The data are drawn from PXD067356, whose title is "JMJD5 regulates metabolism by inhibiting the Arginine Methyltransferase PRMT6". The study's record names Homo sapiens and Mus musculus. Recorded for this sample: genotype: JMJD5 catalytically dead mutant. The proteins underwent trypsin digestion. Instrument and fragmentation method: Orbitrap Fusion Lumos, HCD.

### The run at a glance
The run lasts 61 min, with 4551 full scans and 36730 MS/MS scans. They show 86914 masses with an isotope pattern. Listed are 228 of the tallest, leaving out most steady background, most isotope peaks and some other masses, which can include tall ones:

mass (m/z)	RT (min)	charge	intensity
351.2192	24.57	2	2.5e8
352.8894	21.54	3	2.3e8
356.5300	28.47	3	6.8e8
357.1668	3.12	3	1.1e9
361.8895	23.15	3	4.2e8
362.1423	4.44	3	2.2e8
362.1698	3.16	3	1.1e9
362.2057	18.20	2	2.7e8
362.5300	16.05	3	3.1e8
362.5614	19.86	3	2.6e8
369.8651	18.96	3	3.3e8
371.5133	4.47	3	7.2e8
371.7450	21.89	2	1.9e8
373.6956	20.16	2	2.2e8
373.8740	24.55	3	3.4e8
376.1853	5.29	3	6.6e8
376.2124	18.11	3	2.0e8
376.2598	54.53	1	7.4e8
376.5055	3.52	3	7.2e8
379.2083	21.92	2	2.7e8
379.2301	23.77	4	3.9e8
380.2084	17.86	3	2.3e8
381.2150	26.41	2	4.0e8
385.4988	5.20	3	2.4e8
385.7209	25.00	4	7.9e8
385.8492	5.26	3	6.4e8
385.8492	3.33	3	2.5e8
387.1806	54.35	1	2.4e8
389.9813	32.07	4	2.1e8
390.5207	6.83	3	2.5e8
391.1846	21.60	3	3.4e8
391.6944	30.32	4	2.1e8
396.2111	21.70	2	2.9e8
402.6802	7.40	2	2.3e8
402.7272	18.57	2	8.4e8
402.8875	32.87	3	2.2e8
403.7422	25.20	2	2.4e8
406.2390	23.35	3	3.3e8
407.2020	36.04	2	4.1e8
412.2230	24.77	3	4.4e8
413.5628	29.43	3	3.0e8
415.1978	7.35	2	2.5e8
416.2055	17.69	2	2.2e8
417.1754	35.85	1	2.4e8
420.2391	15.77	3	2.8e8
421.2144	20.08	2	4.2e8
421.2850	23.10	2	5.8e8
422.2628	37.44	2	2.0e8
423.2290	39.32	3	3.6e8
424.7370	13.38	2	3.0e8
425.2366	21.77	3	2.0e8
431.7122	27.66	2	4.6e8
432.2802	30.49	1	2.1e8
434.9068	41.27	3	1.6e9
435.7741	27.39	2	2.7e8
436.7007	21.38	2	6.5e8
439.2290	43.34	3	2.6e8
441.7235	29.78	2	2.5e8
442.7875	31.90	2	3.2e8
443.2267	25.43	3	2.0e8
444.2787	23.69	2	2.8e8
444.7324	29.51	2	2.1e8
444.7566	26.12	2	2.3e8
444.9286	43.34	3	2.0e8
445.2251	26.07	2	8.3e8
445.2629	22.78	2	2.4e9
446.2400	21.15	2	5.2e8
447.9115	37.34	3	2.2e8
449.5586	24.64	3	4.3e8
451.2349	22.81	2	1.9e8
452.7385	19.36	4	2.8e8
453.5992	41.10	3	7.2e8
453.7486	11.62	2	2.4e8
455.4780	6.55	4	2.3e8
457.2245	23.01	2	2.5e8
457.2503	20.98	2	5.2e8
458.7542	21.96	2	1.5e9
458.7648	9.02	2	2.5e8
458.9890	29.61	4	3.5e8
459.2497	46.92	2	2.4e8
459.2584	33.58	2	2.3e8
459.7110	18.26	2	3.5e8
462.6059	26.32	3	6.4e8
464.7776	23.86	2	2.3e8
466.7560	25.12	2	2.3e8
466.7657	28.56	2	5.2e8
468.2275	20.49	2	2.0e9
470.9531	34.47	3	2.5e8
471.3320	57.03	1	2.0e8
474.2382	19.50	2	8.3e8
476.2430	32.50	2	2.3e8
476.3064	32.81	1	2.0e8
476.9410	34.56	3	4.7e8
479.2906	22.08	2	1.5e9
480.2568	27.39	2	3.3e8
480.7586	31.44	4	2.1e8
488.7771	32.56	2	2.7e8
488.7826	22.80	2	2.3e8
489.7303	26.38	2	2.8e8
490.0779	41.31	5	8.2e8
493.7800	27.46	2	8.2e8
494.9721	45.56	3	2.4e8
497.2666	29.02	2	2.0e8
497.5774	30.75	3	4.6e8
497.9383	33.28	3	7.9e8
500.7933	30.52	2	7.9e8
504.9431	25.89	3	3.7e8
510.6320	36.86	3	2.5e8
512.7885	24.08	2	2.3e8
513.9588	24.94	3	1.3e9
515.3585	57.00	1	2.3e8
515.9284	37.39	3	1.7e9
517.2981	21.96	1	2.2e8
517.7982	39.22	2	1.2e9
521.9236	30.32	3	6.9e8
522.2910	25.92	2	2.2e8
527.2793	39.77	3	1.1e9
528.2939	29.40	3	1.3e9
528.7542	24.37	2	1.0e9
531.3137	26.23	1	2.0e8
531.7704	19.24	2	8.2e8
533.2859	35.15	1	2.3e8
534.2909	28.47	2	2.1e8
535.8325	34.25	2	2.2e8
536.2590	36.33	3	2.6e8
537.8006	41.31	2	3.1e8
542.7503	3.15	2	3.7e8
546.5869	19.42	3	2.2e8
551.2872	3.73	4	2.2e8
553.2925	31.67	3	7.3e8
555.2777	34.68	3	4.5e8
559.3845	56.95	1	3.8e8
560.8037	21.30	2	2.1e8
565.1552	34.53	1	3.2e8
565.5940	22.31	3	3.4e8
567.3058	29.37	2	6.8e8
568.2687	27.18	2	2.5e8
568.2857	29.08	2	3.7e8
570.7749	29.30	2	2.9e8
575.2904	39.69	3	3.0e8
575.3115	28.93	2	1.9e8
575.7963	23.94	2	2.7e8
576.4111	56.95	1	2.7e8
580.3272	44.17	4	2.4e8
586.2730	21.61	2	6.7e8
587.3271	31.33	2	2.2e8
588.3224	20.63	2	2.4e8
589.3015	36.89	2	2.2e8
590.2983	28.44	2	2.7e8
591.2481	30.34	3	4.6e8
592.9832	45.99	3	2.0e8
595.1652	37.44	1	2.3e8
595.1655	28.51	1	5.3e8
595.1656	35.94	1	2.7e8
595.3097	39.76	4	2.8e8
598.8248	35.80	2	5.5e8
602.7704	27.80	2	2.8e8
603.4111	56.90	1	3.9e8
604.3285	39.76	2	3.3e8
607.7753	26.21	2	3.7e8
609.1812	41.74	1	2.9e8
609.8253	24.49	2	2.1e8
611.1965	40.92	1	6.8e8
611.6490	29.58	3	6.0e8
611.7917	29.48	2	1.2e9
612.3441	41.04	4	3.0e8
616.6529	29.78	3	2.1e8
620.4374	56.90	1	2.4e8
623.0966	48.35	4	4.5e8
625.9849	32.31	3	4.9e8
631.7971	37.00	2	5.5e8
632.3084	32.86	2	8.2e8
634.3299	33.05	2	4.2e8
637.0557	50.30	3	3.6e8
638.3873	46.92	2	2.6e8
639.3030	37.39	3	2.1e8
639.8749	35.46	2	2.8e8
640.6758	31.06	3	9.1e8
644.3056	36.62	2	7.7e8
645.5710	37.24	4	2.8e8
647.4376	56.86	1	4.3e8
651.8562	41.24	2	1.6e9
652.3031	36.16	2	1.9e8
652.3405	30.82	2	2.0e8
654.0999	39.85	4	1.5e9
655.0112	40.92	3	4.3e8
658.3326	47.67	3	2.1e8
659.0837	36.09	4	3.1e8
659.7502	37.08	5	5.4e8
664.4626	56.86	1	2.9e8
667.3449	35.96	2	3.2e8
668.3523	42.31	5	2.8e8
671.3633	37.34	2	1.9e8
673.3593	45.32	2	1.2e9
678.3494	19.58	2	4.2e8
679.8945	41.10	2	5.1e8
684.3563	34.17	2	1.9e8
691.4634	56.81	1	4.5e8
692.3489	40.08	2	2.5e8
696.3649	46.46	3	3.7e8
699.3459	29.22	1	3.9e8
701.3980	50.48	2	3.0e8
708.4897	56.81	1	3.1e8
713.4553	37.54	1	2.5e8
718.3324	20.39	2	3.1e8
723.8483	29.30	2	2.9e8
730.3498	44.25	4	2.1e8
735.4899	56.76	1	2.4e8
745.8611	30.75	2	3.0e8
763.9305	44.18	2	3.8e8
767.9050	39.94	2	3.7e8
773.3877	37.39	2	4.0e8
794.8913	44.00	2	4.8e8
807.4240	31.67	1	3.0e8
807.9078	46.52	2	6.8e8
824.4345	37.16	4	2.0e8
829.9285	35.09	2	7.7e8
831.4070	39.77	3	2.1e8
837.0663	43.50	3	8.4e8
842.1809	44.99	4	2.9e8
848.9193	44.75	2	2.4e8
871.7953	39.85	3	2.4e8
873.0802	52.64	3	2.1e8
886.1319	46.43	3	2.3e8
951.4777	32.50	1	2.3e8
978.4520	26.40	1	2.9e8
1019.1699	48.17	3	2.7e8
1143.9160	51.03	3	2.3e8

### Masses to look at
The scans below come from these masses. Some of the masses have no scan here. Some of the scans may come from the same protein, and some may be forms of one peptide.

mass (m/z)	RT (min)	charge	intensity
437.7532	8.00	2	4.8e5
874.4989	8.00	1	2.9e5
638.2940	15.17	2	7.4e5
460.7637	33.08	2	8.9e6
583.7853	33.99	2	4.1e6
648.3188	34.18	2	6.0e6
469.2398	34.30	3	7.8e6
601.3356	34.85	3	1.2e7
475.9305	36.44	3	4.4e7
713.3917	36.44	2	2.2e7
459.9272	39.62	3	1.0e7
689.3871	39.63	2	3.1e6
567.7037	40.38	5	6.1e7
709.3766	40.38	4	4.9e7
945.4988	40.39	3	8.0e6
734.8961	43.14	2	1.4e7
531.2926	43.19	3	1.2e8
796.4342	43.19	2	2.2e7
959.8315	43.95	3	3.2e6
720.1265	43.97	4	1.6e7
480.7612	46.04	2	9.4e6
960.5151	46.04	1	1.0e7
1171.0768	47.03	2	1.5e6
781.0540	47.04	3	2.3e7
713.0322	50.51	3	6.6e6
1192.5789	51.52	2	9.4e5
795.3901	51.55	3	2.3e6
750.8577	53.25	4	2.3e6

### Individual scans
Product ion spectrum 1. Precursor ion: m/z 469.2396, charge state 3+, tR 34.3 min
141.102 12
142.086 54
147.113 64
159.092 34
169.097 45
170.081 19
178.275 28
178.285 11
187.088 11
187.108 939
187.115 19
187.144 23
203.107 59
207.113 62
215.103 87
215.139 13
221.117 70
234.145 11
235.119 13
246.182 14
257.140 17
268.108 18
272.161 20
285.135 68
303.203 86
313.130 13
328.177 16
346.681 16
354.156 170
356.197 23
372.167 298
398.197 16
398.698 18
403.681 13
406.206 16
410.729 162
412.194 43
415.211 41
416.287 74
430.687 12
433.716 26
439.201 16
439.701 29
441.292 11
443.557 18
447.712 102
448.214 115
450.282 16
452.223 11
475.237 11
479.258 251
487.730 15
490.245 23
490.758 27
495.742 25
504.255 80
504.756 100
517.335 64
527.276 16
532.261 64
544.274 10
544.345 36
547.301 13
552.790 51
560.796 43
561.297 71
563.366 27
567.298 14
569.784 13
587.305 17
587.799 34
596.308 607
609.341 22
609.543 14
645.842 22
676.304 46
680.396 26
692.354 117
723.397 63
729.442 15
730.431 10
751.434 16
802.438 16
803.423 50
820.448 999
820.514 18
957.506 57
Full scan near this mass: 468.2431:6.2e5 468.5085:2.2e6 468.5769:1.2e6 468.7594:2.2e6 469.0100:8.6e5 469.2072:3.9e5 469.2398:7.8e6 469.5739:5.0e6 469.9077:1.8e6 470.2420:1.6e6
Identified fragments: 147.113 [y1] | 450.282 [y3] | 563.366 [y4] | 723.397 [y5] | 820.448 [y6] | 410.729 [y6^2] | 957.506 [y7] | 479.258 [y7^2] | 552.790 [y8^2] | 596.308 [y9^2] | 645.842 [y10^2] | 215.103 [b2] | 803.423 [y6-NH3] | 544.274 [y8-NH3^2] | 587.305 [y9-H2O^2] | 587.799 [y9-NH3^2] | 187.108 [a2] | 235.119 [HP internal] | 257.140 [FH-CO internal] | 285.135 [FH internal] | 354.156 [SFH-H2O internal] | 372.167 [SFH internal] | 527.276 [PC(+57.02)IR internal]
Assignment: DVSFHPC(+57.02)IRFK 99%

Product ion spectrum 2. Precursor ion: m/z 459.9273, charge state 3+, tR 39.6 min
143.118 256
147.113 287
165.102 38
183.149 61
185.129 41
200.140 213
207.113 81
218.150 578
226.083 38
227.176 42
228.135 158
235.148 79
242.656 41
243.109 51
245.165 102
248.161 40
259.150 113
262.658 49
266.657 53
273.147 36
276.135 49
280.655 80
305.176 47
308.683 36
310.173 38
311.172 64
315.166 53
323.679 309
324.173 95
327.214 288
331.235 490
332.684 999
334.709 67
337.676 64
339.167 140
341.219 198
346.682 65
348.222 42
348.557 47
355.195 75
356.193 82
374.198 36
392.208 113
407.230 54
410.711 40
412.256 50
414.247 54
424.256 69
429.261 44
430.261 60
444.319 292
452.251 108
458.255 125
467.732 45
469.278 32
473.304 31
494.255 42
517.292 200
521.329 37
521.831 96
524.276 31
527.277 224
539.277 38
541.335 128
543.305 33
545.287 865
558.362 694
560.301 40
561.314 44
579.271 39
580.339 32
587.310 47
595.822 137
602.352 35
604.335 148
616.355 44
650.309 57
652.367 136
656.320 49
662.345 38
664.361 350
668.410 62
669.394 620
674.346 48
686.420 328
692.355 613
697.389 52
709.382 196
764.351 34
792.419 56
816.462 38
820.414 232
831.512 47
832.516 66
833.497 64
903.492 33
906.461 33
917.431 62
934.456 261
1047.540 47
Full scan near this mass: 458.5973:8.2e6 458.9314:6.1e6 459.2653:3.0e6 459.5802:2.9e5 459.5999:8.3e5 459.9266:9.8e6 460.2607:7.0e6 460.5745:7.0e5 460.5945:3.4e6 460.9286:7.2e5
Identified fragments: 147.113 [y1] | 218.150 [y2] | 331.235 [y3] | 444.319 [y4] | 558.362 [y5] | 686.420 [y6] | 833.497 [y7] | 604.335 [y10^2] | 327.214 [b3] | 458.255 [b4] | 545.287 [b5] | 273.147 [b5^2] | 692.355 [b6] | 346.682 [b6^2] | 820.414 [b7] | 410.711 [b7^2] | 934.456 [b8] | 467.732 [b8^2] | 1047.540 [b9] | 524.276 [b9^2] | 200.140 [y2-H2O] | 541.335 [y5-NH3] | 669.394 [y6-NH3] | 816.462 [y7-NH3] | 903.492 [y8-NH3] | 452.251 [y8-NH3^2] | 595.822 [y10-NH3^2] | 652.367 [y11-NH3^2] | 527.277 [b5-H2O] | 674.346 [b6-H2O] | 337.676 [b6-H2O^2] | 917.431 [b8-NH3] | 143.118 [a2] | 430.261 [a4] | 517.292 [a5] | 664.361 [a6] | 792.419 [a7] | 906.461 [a8] | 185.129 [LA internal] | 227.176 [LL internal] | 228.135 [NL internal] | 243.109 [QN internal] | 276.135 [FQ internal] | 341.219 [NLL internal] | 356.193 [QNL internal] | 412.256 [NLLA internal] | 469.278 [QNLL internal]
Assignment: GIRMSFQNLLAK 99%

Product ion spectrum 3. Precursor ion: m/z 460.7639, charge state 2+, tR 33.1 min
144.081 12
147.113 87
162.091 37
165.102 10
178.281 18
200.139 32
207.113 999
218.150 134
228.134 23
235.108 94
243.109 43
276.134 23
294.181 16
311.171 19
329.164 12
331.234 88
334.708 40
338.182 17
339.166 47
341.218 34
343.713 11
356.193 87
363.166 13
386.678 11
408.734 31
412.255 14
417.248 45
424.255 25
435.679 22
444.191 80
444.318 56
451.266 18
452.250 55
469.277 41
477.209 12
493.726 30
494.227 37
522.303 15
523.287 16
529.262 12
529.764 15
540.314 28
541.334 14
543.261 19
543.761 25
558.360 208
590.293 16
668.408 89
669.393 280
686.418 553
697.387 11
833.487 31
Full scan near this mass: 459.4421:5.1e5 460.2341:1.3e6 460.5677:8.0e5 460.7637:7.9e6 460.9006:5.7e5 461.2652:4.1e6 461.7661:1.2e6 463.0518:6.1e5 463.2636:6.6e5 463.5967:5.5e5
Relative to scan 2, this peptide measures about 457.25 Da lighter. Shared peaks include scan 2's y1, y2, y3, y4, y5, y6 and y7. Shifted by that mass: scan 2's b6 to 235.108 (b2 here), b7 to 363.166 (b3 here), b8 to 477.209 (b4 here), b9 to 590.293 (b5 here).
Identified fragments: 147.113 [y1] | 218.150 [y2] | 331.234 [y3] | 444.318 [y4] | 558.360 [y5] | 686.418 [y6] | 343.713 [y6^2] | 833.487 [y7] | 417.248 [y7^2] | 235.108 [b2] | 363.166 [b3] | 477.209 [b4] | 590.293 [b5] | 200.139 [y2-H2O] | 541.334 [y5-NH3] | 669.393 [y6-NH3] | 408.734 [y7-NH3^2] | 207.113 [a2] | 452.250 [p-NH3^2] | 228.134 [NL internal] | 243.109 [QN internal] | 276.134 [FQ internal] | 341.218 [NLL internal] | 356.193 [QNL internal] | 412.255 [NLLA internal] | 469.277 [QNLL internal]
Assignment: SFQNLLAK 99%

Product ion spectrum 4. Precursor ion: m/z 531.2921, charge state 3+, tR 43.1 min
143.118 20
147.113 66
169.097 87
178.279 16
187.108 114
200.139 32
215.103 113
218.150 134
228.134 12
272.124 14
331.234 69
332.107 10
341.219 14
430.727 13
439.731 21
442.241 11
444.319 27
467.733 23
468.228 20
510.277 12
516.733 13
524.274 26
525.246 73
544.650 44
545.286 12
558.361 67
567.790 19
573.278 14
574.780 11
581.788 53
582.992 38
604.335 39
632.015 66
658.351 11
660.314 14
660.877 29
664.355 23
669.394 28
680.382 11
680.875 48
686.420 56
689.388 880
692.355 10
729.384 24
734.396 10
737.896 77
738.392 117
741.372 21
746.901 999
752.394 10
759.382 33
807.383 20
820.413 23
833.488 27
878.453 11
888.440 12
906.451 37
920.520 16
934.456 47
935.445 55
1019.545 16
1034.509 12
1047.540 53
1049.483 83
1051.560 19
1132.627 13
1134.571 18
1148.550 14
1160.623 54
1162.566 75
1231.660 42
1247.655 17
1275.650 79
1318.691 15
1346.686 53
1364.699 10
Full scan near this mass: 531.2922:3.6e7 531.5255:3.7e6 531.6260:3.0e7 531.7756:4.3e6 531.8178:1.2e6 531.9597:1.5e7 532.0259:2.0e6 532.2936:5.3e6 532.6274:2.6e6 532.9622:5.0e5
Against scan 2, this peptide measures about 214.09 Da heavier. The peaks in common include that scan's y1, y2, y3, y4, y5, y6, y7 and y10^2. Moved by the same mass, divided by the ion's charge: scan 2's b5 to 759.382 (b7 here), b6 to 906.451 (b8 here), b7 to 1034.509 (b9 here), b8 to 1148.550 (b10 here), b8^2 to 574.780 (b10^2 here).
Identified fragments: 147.113 [y1] | 218.150 [y2] | 331.234 [y3] | 444.319 [y4] | 558.361 [y5] | 686.420 [y6] | 833.488 [y7] | 920.520 [y8] | 1051.560 [y9] | 604.335 [y10^2] | 660.877 [y11^2] | 689.388 [y12^2] | 746.901 [y13^2] | 215.103 [b2] | 272.124 [b3] | 759.382 [b7] | 906.451 [b8] | 1034.509 [b9] | 1148.550 [b10] | 574.780 [b10^2] | 200.139 [y2-H2O] | 669.394 [y6-NH3] | 680.382 [y12-H2O^2] | 680.875 [y12-NH3^2] | 737.896 [y13-H2O^2] | 738.392 [y13-NH3^2] | 741.372 [b7-H2O] | 888.440 [b8-H2O] | 187.108 [a2] | 878.453 [a8] | 228.134 [NL internal] | 341.219 [NLL internal] | 442.241 [DGIR internal]
Assignment: VDGIRMSFQNLLAK 99%

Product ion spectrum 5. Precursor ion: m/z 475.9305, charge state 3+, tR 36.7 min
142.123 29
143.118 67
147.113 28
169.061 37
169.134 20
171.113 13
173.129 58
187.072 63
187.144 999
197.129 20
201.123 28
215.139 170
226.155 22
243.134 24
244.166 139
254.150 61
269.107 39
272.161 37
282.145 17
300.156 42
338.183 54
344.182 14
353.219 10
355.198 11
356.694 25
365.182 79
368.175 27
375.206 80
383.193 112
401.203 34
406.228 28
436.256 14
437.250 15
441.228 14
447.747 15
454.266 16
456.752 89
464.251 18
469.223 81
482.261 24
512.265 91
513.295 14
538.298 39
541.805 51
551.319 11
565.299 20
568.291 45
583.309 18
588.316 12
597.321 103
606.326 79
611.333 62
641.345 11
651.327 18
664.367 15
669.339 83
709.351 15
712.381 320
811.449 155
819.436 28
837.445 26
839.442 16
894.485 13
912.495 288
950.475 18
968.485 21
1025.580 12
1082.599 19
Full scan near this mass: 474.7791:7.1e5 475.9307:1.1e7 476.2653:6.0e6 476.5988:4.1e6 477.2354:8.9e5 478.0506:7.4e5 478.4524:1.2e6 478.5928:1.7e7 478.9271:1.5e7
Identified fragments: 147.113 [y1] | 244.166 [y2] | 375.206 [y3] | 512.265 [y4] | 611.333 [y5] | 712.381 [y6] | 356.694 [y6^2] | 811.449 [y7] | 406.228 [y7^2] | 912.495 [y8] | 456.752 [y8^2] | 1025.580 [y9] | 513.295 [y9^2] | 1082.599 [y10] | 541.805 [y10^2] | 606.326 [y11^2] | 215.139 [b2] | 344.182 [b3] | 401.203 [b4] | 226.155 [y2-H2O] | 894.485 [y8-H2O] | 447.747 [y8-H2O^2] | 197.129 [b2-H2O] | 383.193 [b4-H2O] | 597.321 [b6-H2O] | 187.144 [a2] | 143.118 [GI-CO internal] | 169.061 [EG-H2O internal] | 171.113 [GI internal] | 173.129 [TV-CO internal] | 187.072 [EG internal] | 201.123 [TV internal] | 243.134 [IE internal] | 254.150 [GIT-H2O internal] | 269.107 [HM internal] | 272.161 [GIT internal] | 282.145 [IEG-H2O internal] | 300.156 [IEG internal] | 338.183 [TVH internal] | 368.175 [VHM internal] | 437.250 [VTVH internal] | 469.223 [TVHM internal]
Assignment: TIEGITVTVHMPK 99%

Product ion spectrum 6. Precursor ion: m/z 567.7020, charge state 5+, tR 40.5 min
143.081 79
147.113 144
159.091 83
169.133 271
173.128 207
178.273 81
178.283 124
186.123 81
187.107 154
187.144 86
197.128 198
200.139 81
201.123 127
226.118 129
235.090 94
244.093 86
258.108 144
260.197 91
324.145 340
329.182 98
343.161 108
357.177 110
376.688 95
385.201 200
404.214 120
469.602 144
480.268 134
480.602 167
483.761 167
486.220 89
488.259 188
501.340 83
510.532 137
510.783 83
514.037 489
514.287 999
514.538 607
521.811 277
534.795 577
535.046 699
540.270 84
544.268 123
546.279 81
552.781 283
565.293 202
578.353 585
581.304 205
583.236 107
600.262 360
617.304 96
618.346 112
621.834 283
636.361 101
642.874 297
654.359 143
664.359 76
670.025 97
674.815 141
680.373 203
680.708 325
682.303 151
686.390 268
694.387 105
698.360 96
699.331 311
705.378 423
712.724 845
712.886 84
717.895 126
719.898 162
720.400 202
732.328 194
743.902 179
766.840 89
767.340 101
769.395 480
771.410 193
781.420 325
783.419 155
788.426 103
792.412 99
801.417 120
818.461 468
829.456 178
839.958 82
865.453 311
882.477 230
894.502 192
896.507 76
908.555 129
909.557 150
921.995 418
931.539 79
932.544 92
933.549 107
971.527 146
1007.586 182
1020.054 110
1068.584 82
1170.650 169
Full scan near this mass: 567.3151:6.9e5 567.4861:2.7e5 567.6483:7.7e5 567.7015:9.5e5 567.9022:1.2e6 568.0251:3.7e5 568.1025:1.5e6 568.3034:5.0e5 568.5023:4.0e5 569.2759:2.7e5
Identified fragments: 147.113 [y1] | 581.304 [y4] | 694.387 [y5] | 781.420 [y6] | 894.502 [y7] | 1007.586 [y8] | 1170.650 [y9] | 654.359 [y10^2] | 771.410 [y12^2] | 865.453 [y14^2] | 921.995 [y15^2] | 971.527 [y16^2] | 1020.054 [y17^2] | 680.373 [y17^3] | 1068.584 [y18^2] | 712.724 [y18^3] | 143.081 [b2] | 258.108 [b3] | 357.177 [b4] | 486.220 [b5] | 600.262 [b6] | 699.331 [b7] | 583.236 [b6-NH3] | 682.303 [b7-NH3] | 329.182 [a4] | 343.161 [VEN internal] | 680.708 [y17^3 13C]
Assignment: AADVENVPPVISTPHHYLISIYRDK 99%

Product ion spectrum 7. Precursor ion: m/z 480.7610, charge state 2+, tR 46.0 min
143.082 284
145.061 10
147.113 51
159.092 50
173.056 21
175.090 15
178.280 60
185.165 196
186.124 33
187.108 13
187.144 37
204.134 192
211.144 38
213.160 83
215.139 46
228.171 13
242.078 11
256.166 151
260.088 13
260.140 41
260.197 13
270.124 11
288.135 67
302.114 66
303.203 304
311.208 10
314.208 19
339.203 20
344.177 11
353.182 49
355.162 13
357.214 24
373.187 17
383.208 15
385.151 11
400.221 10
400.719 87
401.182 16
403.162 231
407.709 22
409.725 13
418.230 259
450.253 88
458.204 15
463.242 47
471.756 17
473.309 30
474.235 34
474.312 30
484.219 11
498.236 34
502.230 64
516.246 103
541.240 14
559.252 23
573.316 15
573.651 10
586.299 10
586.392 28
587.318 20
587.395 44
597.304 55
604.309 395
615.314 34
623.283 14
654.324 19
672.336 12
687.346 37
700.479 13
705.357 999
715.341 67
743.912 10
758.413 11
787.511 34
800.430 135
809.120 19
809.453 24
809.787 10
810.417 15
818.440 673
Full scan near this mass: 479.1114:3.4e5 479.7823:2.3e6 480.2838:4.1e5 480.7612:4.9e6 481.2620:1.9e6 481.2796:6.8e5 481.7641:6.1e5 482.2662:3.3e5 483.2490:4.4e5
Identified fragments: 147.113 [y1] | 204.134 [y2] | 303.203 [y3] | 418.230 [y4] | 604.309 [y5] | 705.357 [y6] | 353.182 [y6^2] | 818.440 [y7] | 409.725 [y7^2] | 143.082 [b1] | 256.166 [b2] | 357.214 [b3] | 186.124 [y2-H2O] | 187.108 [y2-NH3] | 400.221 [y4-H2O] | 586.299 [y5-H2O] | 687.346 [y6-H2O] | 344.177 [y6-H2O^2] | 800.430 [y7-H2O] | 400.719 [y7-H2O^2] | 339.203 [b3-H2O] | 228.171 [a2] | 471.756 [p-H2O^2] | 187.144 [LT-CO internal] | 215.139 [LT internal] | 260.140 [TW-CO internal] | 270.124 [TW-H2O internal] | 288.135 [TW internal] | 302.114 [WD internal] | 385.151 [TWD-H2O internal] | 401.182 [WDV internal] | 403.162 [TWD internal] | 458.204 [WDVG internal] | 502.230 [TWDV internal] | 516.246 [LTWD internal] | 159.092 [Imm-W]
Assignment: (+43.01)-VLTWDVGK 85%

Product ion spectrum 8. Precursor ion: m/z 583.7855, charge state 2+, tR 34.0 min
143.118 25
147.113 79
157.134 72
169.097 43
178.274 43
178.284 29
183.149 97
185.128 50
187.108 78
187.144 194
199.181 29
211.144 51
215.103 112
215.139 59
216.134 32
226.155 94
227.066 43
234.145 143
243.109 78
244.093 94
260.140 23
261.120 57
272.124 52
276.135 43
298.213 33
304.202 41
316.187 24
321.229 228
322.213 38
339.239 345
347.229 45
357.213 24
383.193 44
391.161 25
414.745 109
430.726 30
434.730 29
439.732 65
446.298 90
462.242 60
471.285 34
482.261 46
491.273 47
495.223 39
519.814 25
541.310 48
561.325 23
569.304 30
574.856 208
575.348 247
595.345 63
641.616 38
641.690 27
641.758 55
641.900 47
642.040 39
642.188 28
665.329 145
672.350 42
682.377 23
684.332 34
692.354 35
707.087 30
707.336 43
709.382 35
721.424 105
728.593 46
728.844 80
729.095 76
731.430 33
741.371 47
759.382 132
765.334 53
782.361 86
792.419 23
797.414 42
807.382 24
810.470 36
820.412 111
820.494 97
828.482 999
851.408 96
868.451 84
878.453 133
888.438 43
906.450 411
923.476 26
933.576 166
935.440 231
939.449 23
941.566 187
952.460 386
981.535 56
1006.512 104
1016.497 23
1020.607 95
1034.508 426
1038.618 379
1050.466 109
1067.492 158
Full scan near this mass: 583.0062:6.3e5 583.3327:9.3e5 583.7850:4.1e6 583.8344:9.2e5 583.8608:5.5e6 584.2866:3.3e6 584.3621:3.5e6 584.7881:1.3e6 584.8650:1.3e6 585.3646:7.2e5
Compared with scan 4, this peptide measures about 425.30 Da lighter. Recurring here: that scan's b2, b3, b7, b8 and b9. Moved by the same mass: scan 4's y6 to 261.120 (y2 here), y8 to 495.223 (y4 here).
Identified fragments: 261.120 [y2] | 495.223 [y4] | 782.361 [y6] | 952.460 [y8] | 1067.492 [y9] | 215.103 [b2] | 272.124 [b3] | 541.310 [b5] | 672.350 [b6] | 759.382 [b7] | 906.450 [b8] | 1034.508 [b9] | 243.109 [y2-H2O] | 244.093 [y2-NH3] | 391.161 [y3-NH3] | 765.334 [y6-NH3] | 935.440 [y8-NH3] | 1050.466 [y9-NH3] | 741.371 [b7-H2O] | 888.438 [b8-H2O] | 1016.497 [b9-H2O] | 187.108 [a2] | 878.453 [a8] | 1006.512 [a9]
Assignment: VDGIRMSFQN 99%

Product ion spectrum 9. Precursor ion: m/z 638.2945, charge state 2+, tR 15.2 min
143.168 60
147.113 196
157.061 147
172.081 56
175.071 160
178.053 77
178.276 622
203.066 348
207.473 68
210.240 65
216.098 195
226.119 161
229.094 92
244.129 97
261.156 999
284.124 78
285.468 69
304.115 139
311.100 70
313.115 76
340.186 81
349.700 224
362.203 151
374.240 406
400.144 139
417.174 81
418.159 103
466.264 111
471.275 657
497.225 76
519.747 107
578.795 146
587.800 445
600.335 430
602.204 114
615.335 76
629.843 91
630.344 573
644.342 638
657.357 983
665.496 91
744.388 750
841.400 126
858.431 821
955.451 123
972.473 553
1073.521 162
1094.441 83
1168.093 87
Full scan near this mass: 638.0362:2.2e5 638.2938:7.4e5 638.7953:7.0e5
Identified fragments: 147.113 [y1] | 261.156 [y2] | 374.240 [y3] | 600.335 [y5] | 657.357 [y6] | 744.388 [y7] | 858.431 [y8] | 972.473 [y9] | 1073.521 [y10] | 203.066 [b2] | 304.115 [b3] | 418.159 [b4] | 244.129 [y2-NH3] | 841.400 [y8-NH3] | 955.451 [y9-NH3] | 400.144 [b4-H2O] | 602.204 [b6-NH3] | 175.071 [a2] | 216.098 [TN internal] | 229.094 [NN internal] | 284.124 [GPE internal] | 340.186 [PEI internal] | 417.174 [TNNS internal]
Assignment: SDTNNSGPEINK 99%

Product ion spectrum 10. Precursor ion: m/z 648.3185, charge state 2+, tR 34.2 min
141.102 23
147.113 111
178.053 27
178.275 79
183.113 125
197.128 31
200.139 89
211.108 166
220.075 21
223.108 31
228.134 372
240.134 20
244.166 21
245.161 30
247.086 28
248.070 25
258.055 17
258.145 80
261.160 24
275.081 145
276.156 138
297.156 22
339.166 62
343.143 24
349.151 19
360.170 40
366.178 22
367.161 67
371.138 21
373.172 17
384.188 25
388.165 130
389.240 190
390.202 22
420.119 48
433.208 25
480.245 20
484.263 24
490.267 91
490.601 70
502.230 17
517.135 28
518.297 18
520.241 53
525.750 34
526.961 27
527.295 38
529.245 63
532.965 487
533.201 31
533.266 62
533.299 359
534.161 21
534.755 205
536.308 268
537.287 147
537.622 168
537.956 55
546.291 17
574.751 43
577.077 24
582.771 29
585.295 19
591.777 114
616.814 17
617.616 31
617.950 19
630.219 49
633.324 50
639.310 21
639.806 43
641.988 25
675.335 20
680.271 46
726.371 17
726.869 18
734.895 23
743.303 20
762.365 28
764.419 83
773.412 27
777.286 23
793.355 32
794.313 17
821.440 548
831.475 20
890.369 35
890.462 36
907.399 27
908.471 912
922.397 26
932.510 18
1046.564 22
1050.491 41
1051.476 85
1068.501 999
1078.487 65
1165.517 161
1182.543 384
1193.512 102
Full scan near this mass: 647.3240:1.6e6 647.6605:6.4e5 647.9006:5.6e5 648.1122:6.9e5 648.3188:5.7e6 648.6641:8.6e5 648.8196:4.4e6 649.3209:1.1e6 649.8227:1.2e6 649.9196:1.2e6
Identified fragments: 147.113 [y1] | 276.156 [y2] | 389.240 [y3] | 536.308 [y4] | 764.419 [y6] | 821.440 [y7] | 908.471 [y8] | 1068.501 [y9] | 534.755 [y9^2] | 1182.543 [y10] | 591.777 [y10^2] | 228.134 [b2] | 388.165 [b3] | 907.399 [b8] | 258.145 [y2-H2O] | 518.297 [y4-H2O] | 890.462 [y8-H2O] | 1050.491 [y9-H2O] | 1051.476 [y9-NH3] | 525.750 [y9-H2O^2] | 1165.517 [y10-NH3] | 582.771 [y10-H2O^2] | 211.108 [b2-NH3] | 371.138 [b3-NH3] | 630.219 [b6-NH3] | 743.303 [b7-NH3] | 890.369 [b8-NH3] | 200.139 [a2] | 360.170 [a3] | 639.310 [p-H2O^2] | 639.806 [p-NH3^2] | 220.075 [C(+57.02)S-CO internal] | 247.086 [NC(+57.02)-CO internal] | 248.070 [C(+57.02)S internal] | 261.160 [IF internal] | 275.081 [NC(+57.02) internal] | 373.172 [SGDI internal] | 390.202 [FLE internal] | 420.119 [C(+57.02)SGD internal] | 433.208 [GDIF internal]
Assignment: INC(+57.02)SGDIFLEK 99%

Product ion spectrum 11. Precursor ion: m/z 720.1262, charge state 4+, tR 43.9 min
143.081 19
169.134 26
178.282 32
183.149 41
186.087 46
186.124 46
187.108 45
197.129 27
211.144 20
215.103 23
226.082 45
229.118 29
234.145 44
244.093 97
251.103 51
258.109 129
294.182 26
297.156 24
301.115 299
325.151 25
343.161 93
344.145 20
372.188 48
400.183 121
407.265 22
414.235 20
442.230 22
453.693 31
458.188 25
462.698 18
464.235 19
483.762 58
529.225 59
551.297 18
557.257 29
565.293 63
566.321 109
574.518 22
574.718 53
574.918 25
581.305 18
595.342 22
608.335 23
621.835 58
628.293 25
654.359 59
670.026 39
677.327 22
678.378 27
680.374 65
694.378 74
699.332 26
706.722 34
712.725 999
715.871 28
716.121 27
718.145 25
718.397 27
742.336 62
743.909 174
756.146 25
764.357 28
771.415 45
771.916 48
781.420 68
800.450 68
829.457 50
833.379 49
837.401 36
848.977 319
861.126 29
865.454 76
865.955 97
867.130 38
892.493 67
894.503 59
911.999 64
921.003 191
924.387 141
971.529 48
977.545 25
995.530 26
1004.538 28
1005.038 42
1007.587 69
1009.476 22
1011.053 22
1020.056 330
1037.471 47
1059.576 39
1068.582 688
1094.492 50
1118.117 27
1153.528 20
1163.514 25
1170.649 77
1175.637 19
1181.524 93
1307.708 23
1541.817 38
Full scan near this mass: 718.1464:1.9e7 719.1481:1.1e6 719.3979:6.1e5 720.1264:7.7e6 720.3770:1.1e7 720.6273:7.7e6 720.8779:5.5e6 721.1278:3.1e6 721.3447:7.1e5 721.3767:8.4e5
Against scan 6, this peptide measures about 43.00 Da heavier. Shared peaks include that scan's y10^2, y12^2, y14^2, y16^2, y17^2, y17^3, y18^2 and y18^3. Moved by the same mass: that scan's b2 to 186.087, b3 to 301.115, b4 to 400.183, b5 to 529.225, b7 to 742.336.
Identified fragments: 581.305 [y4] | 781.420 [y6] | 894.503 [y7] | 1007.587 [y8] | 1170.649 [y9] | 1307.708 [y10] | 654.359 [y10^2] | 1541.817 [y12] | 771.415 [y12^2] | 865.454 [y14^2] | 971.529 [y16^2] | 1020.056 [y17^2] | 680.374 [y17^3] | 1068.582 [y18^2] | 712.725 [y18^3] | 1118.117 [y19^2] | 186.087 [b2] | 301.115 [b3] | 400.183 [b4] | 529.225 [b5] | 742.336 [b7] | 1011.053 [y17-H2O^2] | 1059.576 [y18-H2O^2] | 372.188 [a4] | 715.871 [p-NH3^4] | 169.134 [VP-CO internal] | 187.108 [DV-CO internal] | 197.129 [VP internal] | 215.103 [DV internal] | 226.082 [EN-H2O internal] | 229.118 [VE internal] | 244.093 [EN internal] | 294.182 [VPP internal] | 325.151 [VEN-H2O internal] | 343.161 [VEN internal] | 344.145 [DVE internal] | 407.265 [PPVI internal] | 442.230 [VENV internal] | 458.188 [DVEN internal] | 595.342 [PPVIST internal] | 716.121 [p-NH3^4 13C] | 771.916 [y12^2 13C] | 865.955 [y14^2 13C]
Assignment: (+43.01)-AADVENVPPVISTPHHYLISIYRDK 90%

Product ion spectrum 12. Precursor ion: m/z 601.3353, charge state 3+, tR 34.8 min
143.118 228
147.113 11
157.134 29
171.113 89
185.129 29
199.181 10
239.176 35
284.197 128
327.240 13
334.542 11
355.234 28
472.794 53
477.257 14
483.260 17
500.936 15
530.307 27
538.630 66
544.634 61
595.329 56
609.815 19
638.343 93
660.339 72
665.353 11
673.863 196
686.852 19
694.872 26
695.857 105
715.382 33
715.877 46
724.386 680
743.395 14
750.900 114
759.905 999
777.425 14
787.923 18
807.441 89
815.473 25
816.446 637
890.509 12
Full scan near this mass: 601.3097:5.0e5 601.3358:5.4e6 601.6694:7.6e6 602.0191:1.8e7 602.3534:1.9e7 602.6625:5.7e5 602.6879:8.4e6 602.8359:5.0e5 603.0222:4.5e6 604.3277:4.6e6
Identified fragments: 147.113 [y1] | 472.794 [y7^2] | 530.307 [y8^2] | 638.343 [y10^2] | 673.863 [y11^2] | 724.386 [y12^2] | 759.905 [y13^2] | 816.446 [y14^2] | 544.634 [y14^3] | 171.113 [b2] | 284.197 [b3] | 355.234 [b4] | 743.395 [b8] | 665.353 [y11-NH3^2] | 715.382 [y12-H2O^2] | 715.877 [y12-NH3^2] | 750.900 [y13-H2O^2] | 807.441 [y14-H2O^2] | 143.118 [a2] | 327.240 [a4] | 595.329 [p-H2O^3] | 157.134 [LA-CO internal] | 185.129 [LA internal]
Assignment: GLLATASEDRSVRIWK 90%; else GLLATASEDRSVRLWK 5%

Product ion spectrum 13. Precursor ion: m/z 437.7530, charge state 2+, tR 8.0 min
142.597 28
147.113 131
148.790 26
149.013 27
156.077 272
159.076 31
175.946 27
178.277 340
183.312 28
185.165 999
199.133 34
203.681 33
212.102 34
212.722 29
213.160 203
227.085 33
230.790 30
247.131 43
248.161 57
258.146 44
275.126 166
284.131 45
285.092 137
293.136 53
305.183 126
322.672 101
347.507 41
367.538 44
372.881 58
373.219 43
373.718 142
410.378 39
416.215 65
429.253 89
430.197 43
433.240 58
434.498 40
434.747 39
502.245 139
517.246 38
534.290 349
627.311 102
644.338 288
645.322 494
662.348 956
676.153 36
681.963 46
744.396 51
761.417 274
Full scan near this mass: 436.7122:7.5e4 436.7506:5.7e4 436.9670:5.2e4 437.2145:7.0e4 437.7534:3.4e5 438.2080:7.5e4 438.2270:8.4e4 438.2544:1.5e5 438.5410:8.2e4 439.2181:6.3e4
Identified fragments: 147.113 [y1] | 248.161 [y2] | 305.183 [y3] | 433.240 [y4] | 534.290 [y5] | 662.348 [y6] | 761.417 [y7] | 213.160 [b2] | 416.215 [y4-NH3] | 644.338 [y6-H2O] | 645.322 [y6-NH3] | 322.672 [y6-H2O^2] | 744.396 [y7-NH3] | 185.165 [a2] | 159.076 [GT internal]
Assignment: LVQTQGTK 99%

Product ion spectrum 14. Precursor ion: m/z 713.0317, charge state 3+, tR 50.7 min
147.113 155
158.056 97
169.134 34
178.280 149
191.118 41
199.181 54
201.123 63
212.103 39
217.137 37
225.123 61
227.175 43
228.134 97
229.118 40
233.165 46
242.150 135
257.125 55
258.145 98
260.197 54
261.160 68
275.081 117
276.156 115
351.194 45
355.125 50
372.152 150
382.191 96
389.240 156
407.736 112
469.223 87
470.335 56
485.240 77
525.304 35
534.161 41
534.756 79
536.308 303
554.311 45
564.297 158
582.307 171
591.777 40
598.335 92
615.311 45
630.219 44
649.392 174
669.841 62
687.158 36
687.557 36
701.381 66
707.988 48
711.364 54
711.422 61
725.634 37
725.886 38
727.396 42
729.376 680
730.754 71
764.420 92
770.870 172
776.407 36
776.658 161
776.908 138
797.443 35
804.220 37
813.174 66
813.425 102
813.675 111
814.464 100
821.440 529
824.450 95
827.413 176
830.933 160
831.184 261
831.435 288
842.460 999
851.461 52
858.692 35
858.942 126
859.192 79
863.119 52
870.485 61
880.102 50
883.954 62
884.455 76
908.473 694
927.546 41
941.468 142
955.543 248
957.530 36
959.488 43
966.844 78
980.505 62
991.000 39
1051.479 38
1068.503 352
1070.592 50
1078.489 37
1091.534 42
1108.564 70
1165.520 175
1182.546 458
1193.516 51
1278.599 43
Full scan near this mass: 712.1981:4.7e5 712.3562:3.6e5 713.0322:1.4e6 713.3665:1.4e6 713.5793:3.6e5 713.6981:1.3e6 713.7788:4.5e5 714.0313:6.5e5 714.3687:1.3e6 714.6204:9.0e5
Compared with scan 10, the neutral mass is about 841.45 Da heavier. The peaks in common include that scan's y4, y6, y7, y8, y9, y9^2, y10 and y10^2.
Identified fragments: 147.113 [y1] | 276.156 [y2] | 389.240 [y3] | 536.308 [y4] | 649.392 [y5] | 764.420 [y6] | 821.440 [y7] | 908.473 [y8] | 1068.503 [y9] | 534.756 [y9^2] | 1182.546 [y10] | 591.777 [y10^2] | 382.191 [b3] | 469.223 [b4] | 582.307 [b5] | 729.376 [b6] | 842.460 [b7] | 955.543 [b8] | 615.311 [b10^2] | 258.145 [y2-H2O] | 1051.479 [y9-NH3] | 1165.520 [y10-NH3] | 1278.599 [y11-NH3] | 564.297 [b5-H2O] | 711.364 [b6-H2O] | 824.450 [b7-H2O] | 217.137 [a2] | 554.311 [a5] | 701.381 [a6] | 814.464 [a7] | 927.546 [a8] | 199.181 [LI-CO internal] | 201.123 [SL internal] | 227.175 [LI internal] | 228.134 [IN internal] | 229.118 [DI internal] | 233.165 [LF-CO internal] | 261.160 [LF internal] | 275.081 [NC(+57.02) internal]
Assignment: MIHSLFLINC(+57.02)SGDIFLEK 99%

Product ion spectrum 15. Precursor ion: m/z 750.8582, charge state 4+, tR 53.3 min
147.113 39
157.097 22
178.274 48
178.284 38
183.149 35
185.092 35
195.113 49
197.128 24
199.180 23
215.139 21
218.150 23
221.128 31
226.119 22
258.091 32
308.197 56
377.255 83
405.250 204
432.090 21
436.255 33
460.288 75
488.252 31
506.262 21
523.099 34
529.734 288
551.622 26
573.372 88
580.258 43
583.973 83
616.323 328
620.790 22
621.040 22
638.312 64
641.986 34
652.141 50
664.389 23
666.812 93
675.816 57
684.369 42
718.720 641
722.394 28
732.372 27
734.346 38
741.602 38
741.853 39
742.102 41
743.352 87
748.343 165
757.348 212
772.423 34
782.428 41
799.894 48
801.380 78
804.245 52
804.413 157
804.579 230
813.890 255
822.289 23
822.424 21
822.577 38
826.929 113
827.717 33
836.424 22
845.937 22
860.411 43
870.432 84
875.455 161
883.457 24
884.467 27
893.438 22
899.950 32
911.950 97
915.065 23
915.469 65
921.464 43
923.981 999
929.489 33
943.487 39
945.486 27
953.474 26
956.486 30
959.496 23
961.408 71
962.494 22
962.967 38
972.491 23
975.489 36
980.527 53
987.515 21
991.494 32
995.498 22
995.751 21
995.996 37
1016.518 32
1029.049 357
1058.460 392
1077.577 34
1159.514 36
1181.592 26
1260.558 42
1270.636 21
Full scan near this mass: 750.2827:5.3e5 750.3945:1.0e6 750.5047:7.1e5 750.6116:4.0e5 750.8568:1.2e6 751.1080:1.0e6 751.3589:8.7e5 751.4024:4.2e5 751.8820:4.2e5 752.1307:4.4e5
Identified fragments: 147.113 [y1] | 218.150 [y2] | 436.255 [y4] | 638.312 [y6] | 801.380 [y7] | 961.408 [y8] | 1058.460 [y9] | 529.734 [y9^2] | 1159.514 [y10] | 580.258 [y10^2] | 1260.558 [y11] | 782.428 [b6] | 675.816 [b11^2] | 757.348 [b12^2] | 813.890 [b13^2] | 870.432 [b14^2] | 666.812 [b11-H2O^2] | 748.343 [b12-H2O^2] | 911.950 [b15-H2O^2] | 962.967 [b16-NH3^2]
Assignment: LDFRLHFSC(+57.02)SSYLITTPC(+57.02)YSDAFAK at M+1 99%

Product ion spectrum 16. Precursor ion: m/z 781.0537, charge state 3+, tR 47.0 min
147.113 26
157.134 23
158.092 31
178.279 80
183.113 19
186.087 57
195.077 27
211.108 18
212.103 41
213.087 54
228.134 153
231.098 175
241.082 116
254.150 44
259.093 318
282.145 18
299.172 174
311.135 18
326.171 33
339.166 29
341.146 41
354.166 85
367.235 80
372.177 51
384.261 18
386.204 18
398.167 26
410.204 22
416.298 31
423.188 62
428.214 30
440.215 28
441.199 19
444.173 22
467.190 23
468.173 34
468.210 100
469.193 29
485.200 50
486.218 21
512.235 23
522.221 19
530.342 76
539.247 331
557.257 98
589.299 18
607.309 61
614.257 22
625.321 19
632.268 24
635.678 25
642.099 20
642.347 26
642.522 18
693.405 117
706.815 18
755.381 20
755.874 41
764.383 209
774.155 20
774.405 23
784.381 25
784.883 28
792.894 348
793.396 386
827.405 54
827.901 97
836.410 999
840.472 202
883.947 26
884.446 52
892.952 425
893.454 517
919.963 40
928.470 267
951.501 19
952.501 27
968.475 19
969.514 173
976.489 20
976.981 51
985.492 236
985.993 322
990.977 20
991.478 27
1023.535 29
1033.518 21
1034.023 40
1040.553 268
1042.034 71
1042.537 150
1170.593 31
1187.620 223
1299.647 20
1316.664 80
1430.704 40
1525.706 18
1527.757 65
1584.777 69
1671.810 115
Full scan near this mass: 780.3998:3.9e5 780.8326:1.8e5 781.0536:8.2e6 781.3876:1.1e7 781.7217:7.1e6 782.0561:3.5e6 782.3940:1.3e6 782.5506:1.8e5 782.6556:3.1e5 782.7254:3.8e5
Identified fragments: 147.113 [y1] | 416.298 [y3] | 530.342 [y4] | 693.405 [y5] | 840.472 [y6] | 969.514 [y7] | 1040.553 [y8] | 1187.620 [y9] | 1316.664 [y10] | 1430.704 [y11] | 1527.757 [y12] | 764.383 [y12^2] | 1584.777 [y13] | 792.894 [y13^2] | 1671.810 [y14] | 836.410 [y14^2] | 892.952 [y15^2] | 928.470 [y16^2] | 985.492 [y17^2] | 1042.034 [y18^2] | 259.093 [b2] | 372.177 [b3] | 486.218 [b4] | 557.257 [b5] | 951.501 [y7-H2O] | 1023.535 [y8-NH3] | 1170.593 [y9-NH3] | 1299.647 [y10-NH3] | 755.381 [y12-H2O^2] | 755.874 [y12-NH3^2] | 784.381 [y13-NH3^2] | 827.405 [y14-H2O^2] | 827.901 [y14-NH3^2] | 883.947 [y15-H2O^2] | 884.446 [y15-NH3^2] | 919.963 [y16-NH3^2] | 976.489 [y17-H2O^2] | 976.981 [y17-NH3^2] | 1033.518 [y18-NH3^2] | 241.082 [b2-H2O] | 354.166 [b3-H2O] | 468.210 [b4-H2O] | 469.193 [b4-NH3] | 539.247 [b5-H2O] | 231.098 [a2] | 158.092 [NA-CO internal] | 186.087 [NA internal] | 212.103 [PN internal] | 228.134 [LN internal] | 299.172 [LNA internal] | 341.146 [PNE internal] | 386.204 [NAIS internal] | 398.167 [GPNE internal] | 428.214 [ELNA internal] | 784.883 [y13-NH3^2 13C] | 793.396 [y13^2 13C] | 893.454 [y15^2 13C] | 985.993 [y17^2 13C] | 1034.023 [y18-NH3^2 13C] | 1042.537 [y18^2 13C]
Assignment: EELNAISGPNEFAEFYNRLK 99%

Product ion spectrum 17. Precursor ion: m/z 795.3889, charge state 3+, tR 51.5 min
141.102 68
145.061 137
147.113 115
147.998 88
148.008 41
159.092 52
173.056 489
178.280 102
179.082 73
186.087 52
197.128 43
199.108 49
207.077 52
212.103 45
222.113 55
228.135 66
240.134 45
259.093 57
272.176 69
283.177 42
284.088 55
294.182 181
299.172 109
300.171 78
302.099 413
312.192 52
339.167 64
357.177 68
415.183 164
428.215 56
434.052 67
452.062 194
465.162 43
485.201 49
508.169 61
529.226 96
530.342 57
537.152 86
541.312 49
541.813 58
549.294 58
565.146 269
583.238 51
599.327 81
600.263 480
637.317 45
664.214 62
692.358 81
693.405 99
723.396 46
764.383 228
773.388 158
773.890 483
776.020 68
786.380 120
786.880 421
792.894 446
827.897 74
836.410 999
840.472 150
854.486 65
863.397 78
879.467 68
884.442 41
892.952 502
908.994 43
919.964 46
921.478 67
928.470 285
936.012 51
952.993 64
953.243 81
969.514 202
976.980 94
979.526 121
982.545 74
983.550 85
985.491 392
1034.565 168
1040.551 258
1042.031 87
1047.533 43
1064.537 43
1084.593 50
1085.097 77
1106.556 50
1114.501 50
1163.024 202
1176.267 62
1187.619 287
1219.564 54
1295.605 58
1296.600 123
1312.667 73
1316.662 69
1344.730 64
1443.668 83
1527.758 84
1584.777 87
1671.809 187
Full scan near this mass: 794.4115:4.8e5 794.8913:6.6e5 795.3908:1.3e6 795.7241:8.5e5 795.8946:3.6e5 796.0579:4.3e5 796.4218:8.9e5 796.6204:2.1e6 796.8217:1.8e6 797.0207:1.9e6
Relative to scan 16, this peptide measures about 43.01 Da heavier. Recurring here: that scan's y13, y13^2, y14, y14^2, y15^2, y16^2, y17^2 and y18^2. Shifted by that mass: scan 16's b2 to 302.099, b3 to 415.183, b4 to 529.226, b5 to 600.263.
Identified fragments: 147.113 [y1] | 530.342 [y4] | 693.405 [y5] | 840.472 [y6] | 969.514 [y7] | 1040.551 [y8] | 1187.619 [y9] | 1316.662 [y10] | 1527.758 [y12] | 764.383 [y12^2] | 1584.777 [y13] | 792.894 [y13^2] | 1671.809 [y14] | 836.410 [y14^2] | 892.952 [y15^2] | 928.470 [y16^2] | 985.491 [y17^2] | 1042.031 [y18^2] | 1106.556 [y19^2] | 173.056 [b1] | 302.099 [b2] | 415.183 [b3] | 529.226 [b4] | 600.263 [b5] | 827.897 [y14-NH3^2] | 884.442 [y15-NH3^2] | 919.964 [y16-NH3^2] | 976.980 [y17-NH3^2] | 284.088 [b2-H2O] | 583.238 [b5-NH3] | 145.061 [a1] | 186.087 [NA internal] | 212.103 [PN internal] | 228.135 [LN internal] | 299.172 [LNA internal] | 339.167 [ELN-H2O internal] | 357.177 [ELN internal] | 428.215 [ELNA internal]
Assignment: (+43.01)-EELNAISGPNEFAEFYNRLK 90%

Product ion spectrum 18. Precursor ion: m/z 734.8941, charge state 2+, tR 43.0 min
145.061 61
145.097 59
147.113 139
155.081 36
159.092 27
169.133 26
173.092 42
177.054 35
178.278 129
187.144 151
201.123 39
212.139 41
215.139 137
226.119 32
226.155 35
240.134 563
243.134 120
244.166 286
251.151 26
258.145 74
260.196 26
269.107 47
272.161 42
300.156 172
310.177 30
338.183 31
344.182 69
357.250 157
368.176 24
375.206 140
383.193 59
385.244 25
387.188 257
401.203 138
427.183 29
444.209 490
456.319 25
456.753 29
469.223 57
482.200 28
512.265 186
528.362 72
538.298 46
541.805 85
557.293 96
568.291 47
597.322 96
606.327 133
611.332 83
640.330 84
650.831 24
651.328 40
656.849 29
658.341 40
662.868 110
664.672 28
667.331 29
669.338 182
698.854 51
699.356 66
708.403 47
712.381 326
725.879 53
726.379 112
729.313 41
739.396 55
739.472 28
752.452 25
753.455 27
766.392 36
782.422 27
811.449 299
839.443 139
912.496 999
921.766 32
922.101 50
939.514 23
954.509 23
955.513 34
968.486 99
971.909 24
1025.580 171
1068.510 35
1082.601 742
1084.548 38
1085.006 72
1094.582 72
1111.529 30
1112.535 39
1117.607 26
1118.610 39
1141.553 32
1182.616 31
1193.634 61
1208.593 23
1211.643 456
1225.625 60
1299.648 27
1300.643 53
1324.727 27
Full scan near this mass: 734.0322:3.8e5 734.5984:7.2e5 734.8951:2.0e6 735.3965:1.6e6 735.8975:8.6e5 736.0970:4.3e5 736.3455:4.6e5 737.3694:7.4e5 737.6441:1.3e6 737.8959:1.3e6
Against scan 5, the neutral mass is about 43.00 Da heavier. Recurring here: that scan's y6, y7, y8, y8^2, y9, y10, y10^2 and y11^2. Shifted by that mass: that scan's b2 to 258.145, b3 to 387.188, b4 to 444.209.
Identified fragments: 147.113 [y1] | 244.166 [y2] | 375.206 [y3] | 512.265 [y4] | 611.332 [y5] | 712.381 [y6] | 811.449 [y7] | 912.496 [y8] | 456.753 [y8^2] | 1025.580 [y9] | 1082.601 [y10] | 541.805 [y10^2] | 1211.643 [y11] | 606.327 [y11^2] | 1324.727 [y12] | 662.868 [y12^2] | 145.061 [b1] | 258.145 [b2] | 387.188 [b3] | 444.209 [b4] | 557.293 [b5] | 658.341 [b6] | 1094.582 [b10] | 1225.625 [b11] | 226.155 [y2-H2O] | 1193.634 [y11-H2O] | 597.322 [y11-H2O^2] | 240.134 [b2-H2O] | 640.330 [b6-H2O] | 739.396 [b7-H2O] | 939.514 [b9-H2O] | 726.379 [p-NH3^2] | 187.144 [IT-CO internal] | 201.123 [TV internal] | 215.139 [IT internal] | 243.134 [IE internal] | 269.107 [HM internal] | 272.161 [GIT internal] | 300.156 [IEG internal] | 338.183 [TVH internal] | 368.176 [VHM internal] | 401.203 [EGIT internal] | 469.223 [TVHM internal]
Assignment: (+43.01)-TIEGITVTVHMPK 90%

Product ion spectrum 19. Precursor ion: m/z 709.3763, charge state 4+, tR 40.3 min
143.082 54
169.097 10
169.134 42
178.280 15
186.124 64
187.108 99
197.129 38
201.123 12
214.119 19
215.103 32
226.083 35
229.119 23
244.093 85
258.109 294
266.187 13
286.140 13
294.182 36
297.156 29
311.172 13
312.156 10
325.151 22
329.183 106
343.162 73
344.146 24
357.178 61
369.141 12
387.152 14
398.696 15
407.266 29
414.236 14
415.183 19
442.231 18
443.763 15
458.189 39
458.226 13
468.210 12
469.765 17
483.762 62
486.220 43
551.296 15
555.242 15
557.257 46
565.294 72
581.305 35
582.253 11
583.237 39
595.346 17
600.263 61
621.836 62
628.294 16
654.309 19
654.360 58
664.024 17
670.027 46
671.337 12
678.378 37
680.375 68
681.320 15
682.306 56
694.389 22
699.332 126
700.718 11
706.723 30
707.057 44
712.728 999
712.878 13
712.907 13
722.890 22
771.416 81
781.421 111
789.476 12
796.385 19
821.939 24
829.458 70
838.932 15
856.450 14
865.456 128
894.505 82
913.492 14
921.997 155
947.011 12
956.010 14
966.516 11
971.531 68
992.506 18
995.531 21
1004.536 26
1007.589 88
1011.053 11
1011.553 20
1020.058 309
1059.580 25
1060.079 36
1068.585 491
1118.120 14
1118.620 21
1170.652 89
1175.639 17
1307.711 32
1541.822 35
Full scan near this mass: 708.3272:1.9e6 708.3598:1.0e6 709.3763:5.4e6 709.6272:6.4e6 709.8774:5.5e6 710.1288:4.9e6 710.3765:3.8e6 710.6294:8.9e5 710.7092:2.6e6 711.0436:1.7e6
The same neutral mass as scan 6, at another charge and at about the same time. Shared peaks include that scan's y12^2, y14^2, y15^2, y16^2, y17^2, y17^3, y18^2 and y18^3.
Identified fragments: 581.305 [y4] | 694.389 [y5] | 781.421 [y6] | 894.505 [y7] | 1007.589 [y8] | 1170.652 [y9] | 1307.711 [y10] | 654.360 [y10^2] | 722.890 [y11^2] | 1541.822 [y12] | 771.416 [y12^2] | 821.939 [y13^2] | 865.456 [y14^2] | 921.997 [y15^2] | 971.531 [y16^2] | 1020.058 [y17^2] | 680.375 [y17^3] | 1068.585 [y18^2] | 712.728 [y18^3] | 1118.120 [y19^2] | 143.082 [b2] | 258.109 [b3] | 357.178 [b4] | 486.220 [b5] | 600.263 [b6] | 699.332 [b7] | 796.385 [b8] | 992.506 [b10] | 856.450 [y14-H2O^2] | 913.492 [y15-NH3^2] | 1011.053 [y17-H2O^2] | 1011.553 [y17-NH3^2] | 1059.580 [y18-H2O^2] | 1060.079 [y18-NH3^2] | 468.210 [b5-H2O] | 582.253 [b6-H2O] | 583.237 [b6-NH3] | 681.320 [b7-H2O] | 682.306 [b7-NH3] | 329.183 [a4] | 458.226 [a5] | 671.337 [a7] | 169.134 [VP-CO internal] | 186.124 [NV-CO internal] | 187.108 [DV-CO internal] | 197.129 [VP internal] | 201.123 [IS internal] | 214.119 [NV internal] | 215.103 [DV internal] | 226.083 [EN-H2O internal] | 229.119 [VE internal] | 244.093 [EN internal] | 286.140 [ADV internal] | 294.182 [VPP internal] | 311.172 [NVP internal] | 325.151 [VEN-H2O internal] | 343.162 [VEN internal] | 344.146 [DVE internal] | 407.266 [PPVI internal] | 415.183 [ADVE internal] | 442.231 [VENV internal] | 458.189 [DVEN internal] | 595.346 [PPVIST internal] | 1118.620 [y19^2 13C]
Assignment: AADVENVPPVISTPHHYLISIYRDK 99%

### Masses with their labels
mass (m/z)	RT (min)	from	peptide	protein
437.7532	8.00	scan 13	LVQTQGTK	HELZ
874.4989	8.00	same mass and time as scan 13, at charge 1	LVQTQGTK	HELZ
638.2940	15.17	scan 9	SDTNNSGPEINK	HELZ
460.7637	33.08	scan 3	SFQNLLAK	AP3D1
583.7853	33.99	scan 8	VDGIRMSFQN	AP3D1
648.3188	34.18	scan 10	INC(+57.02)SGDIFLEK	AP3M1
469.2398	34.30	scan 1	DVSFHPC(+57.02)IRFK	AP3M1
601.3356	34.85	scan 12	GLLATASEDRSVRIWK	WDR6
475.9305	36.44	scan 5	TIEGITVTVHMPK	AP3M1
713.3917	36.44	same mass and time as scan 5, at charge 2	TIEGITVTVHMPK	AP3M1
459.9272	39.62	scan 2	GIRMSFQNLLAK	AP3D1
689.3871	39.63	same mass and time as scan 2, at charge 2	GIRMSFQNLLAK	AP3D1
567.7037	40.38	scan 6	AADVENVPPVISTPHHYLISIYRDK	AP3M1
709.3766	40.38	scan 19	AADVENVPPVISTPHHYLISIYRDK	AP3M1
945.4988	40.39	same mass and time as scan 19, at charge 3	AADVENVPPVISTPHHYLISIYRDK	AP3M1
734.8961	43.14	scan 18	(+43.01)-TIEGITVTVHMPK	AP3M1
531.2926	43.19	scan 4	VDGIRMSFQNLLAK	AP3D1
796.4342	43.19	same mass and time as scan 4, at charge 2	VDGIRMSFQNLLAK	AP3D1
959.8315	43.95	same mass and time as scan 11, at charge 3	(+43.01)-AADVENVPPVISTPHHYLISIYRDK	AP3M1
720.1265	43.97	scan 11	(+43.01)-AADVENVPPVISTPHHYLISIYRDK	AP3M1
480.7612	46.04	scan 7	(+43.01)-VLTWDVGK	AP3M1
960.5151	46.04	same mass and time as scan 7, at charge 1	(+43.01)-VLTWDVGK	AP3M1
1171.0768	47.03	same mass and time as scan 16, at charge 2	EELNAISGPNEFAEFYNRLK	SF3A3
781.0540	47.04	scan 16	EELNAISGPNEFAEFYNRLK	SF3A3
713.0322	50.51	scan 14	MIHSLFLINC(+57.02)SGDIFLEK	AP3M1
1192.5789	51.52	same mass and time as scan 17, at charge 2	(+43.01)-EELNAISGPNEFAEFYNRLK	SF3A3
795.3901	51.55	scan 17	(+43.01)-EELNAISGPNEFAEFYNRLK	SF3A3
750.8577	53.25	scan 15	LDFRLHFSC(+57.02)SSYLITTPC(+57.02)YSDAFAK at M+1	AP3D1

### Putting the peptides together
- Scans 1, 5, 6, 7, 10, 11, 14, 18 and 19: 6 peptides of AP-3 complex subunit mu-1 (AP3M1, Q9Y2T2). These scans cover residues 1-18, 39-63, 230-240, 304-316 and 338-345 of its 418 residues.
- Scans 2, 3, 4, 8 and 15: 5 peptides of AP-3 complex subunit delta-1 (AP3D1, O14617). These scans cover residues 1036-1060 and 1074-1087 of its 1153 residues.
- Scans 9 and 13: 2 peptides of Probable helicase with zinc finger domain (HELZ, P42694). These scans cover residues 544-551 and 1282-1293 of its 1942 residues.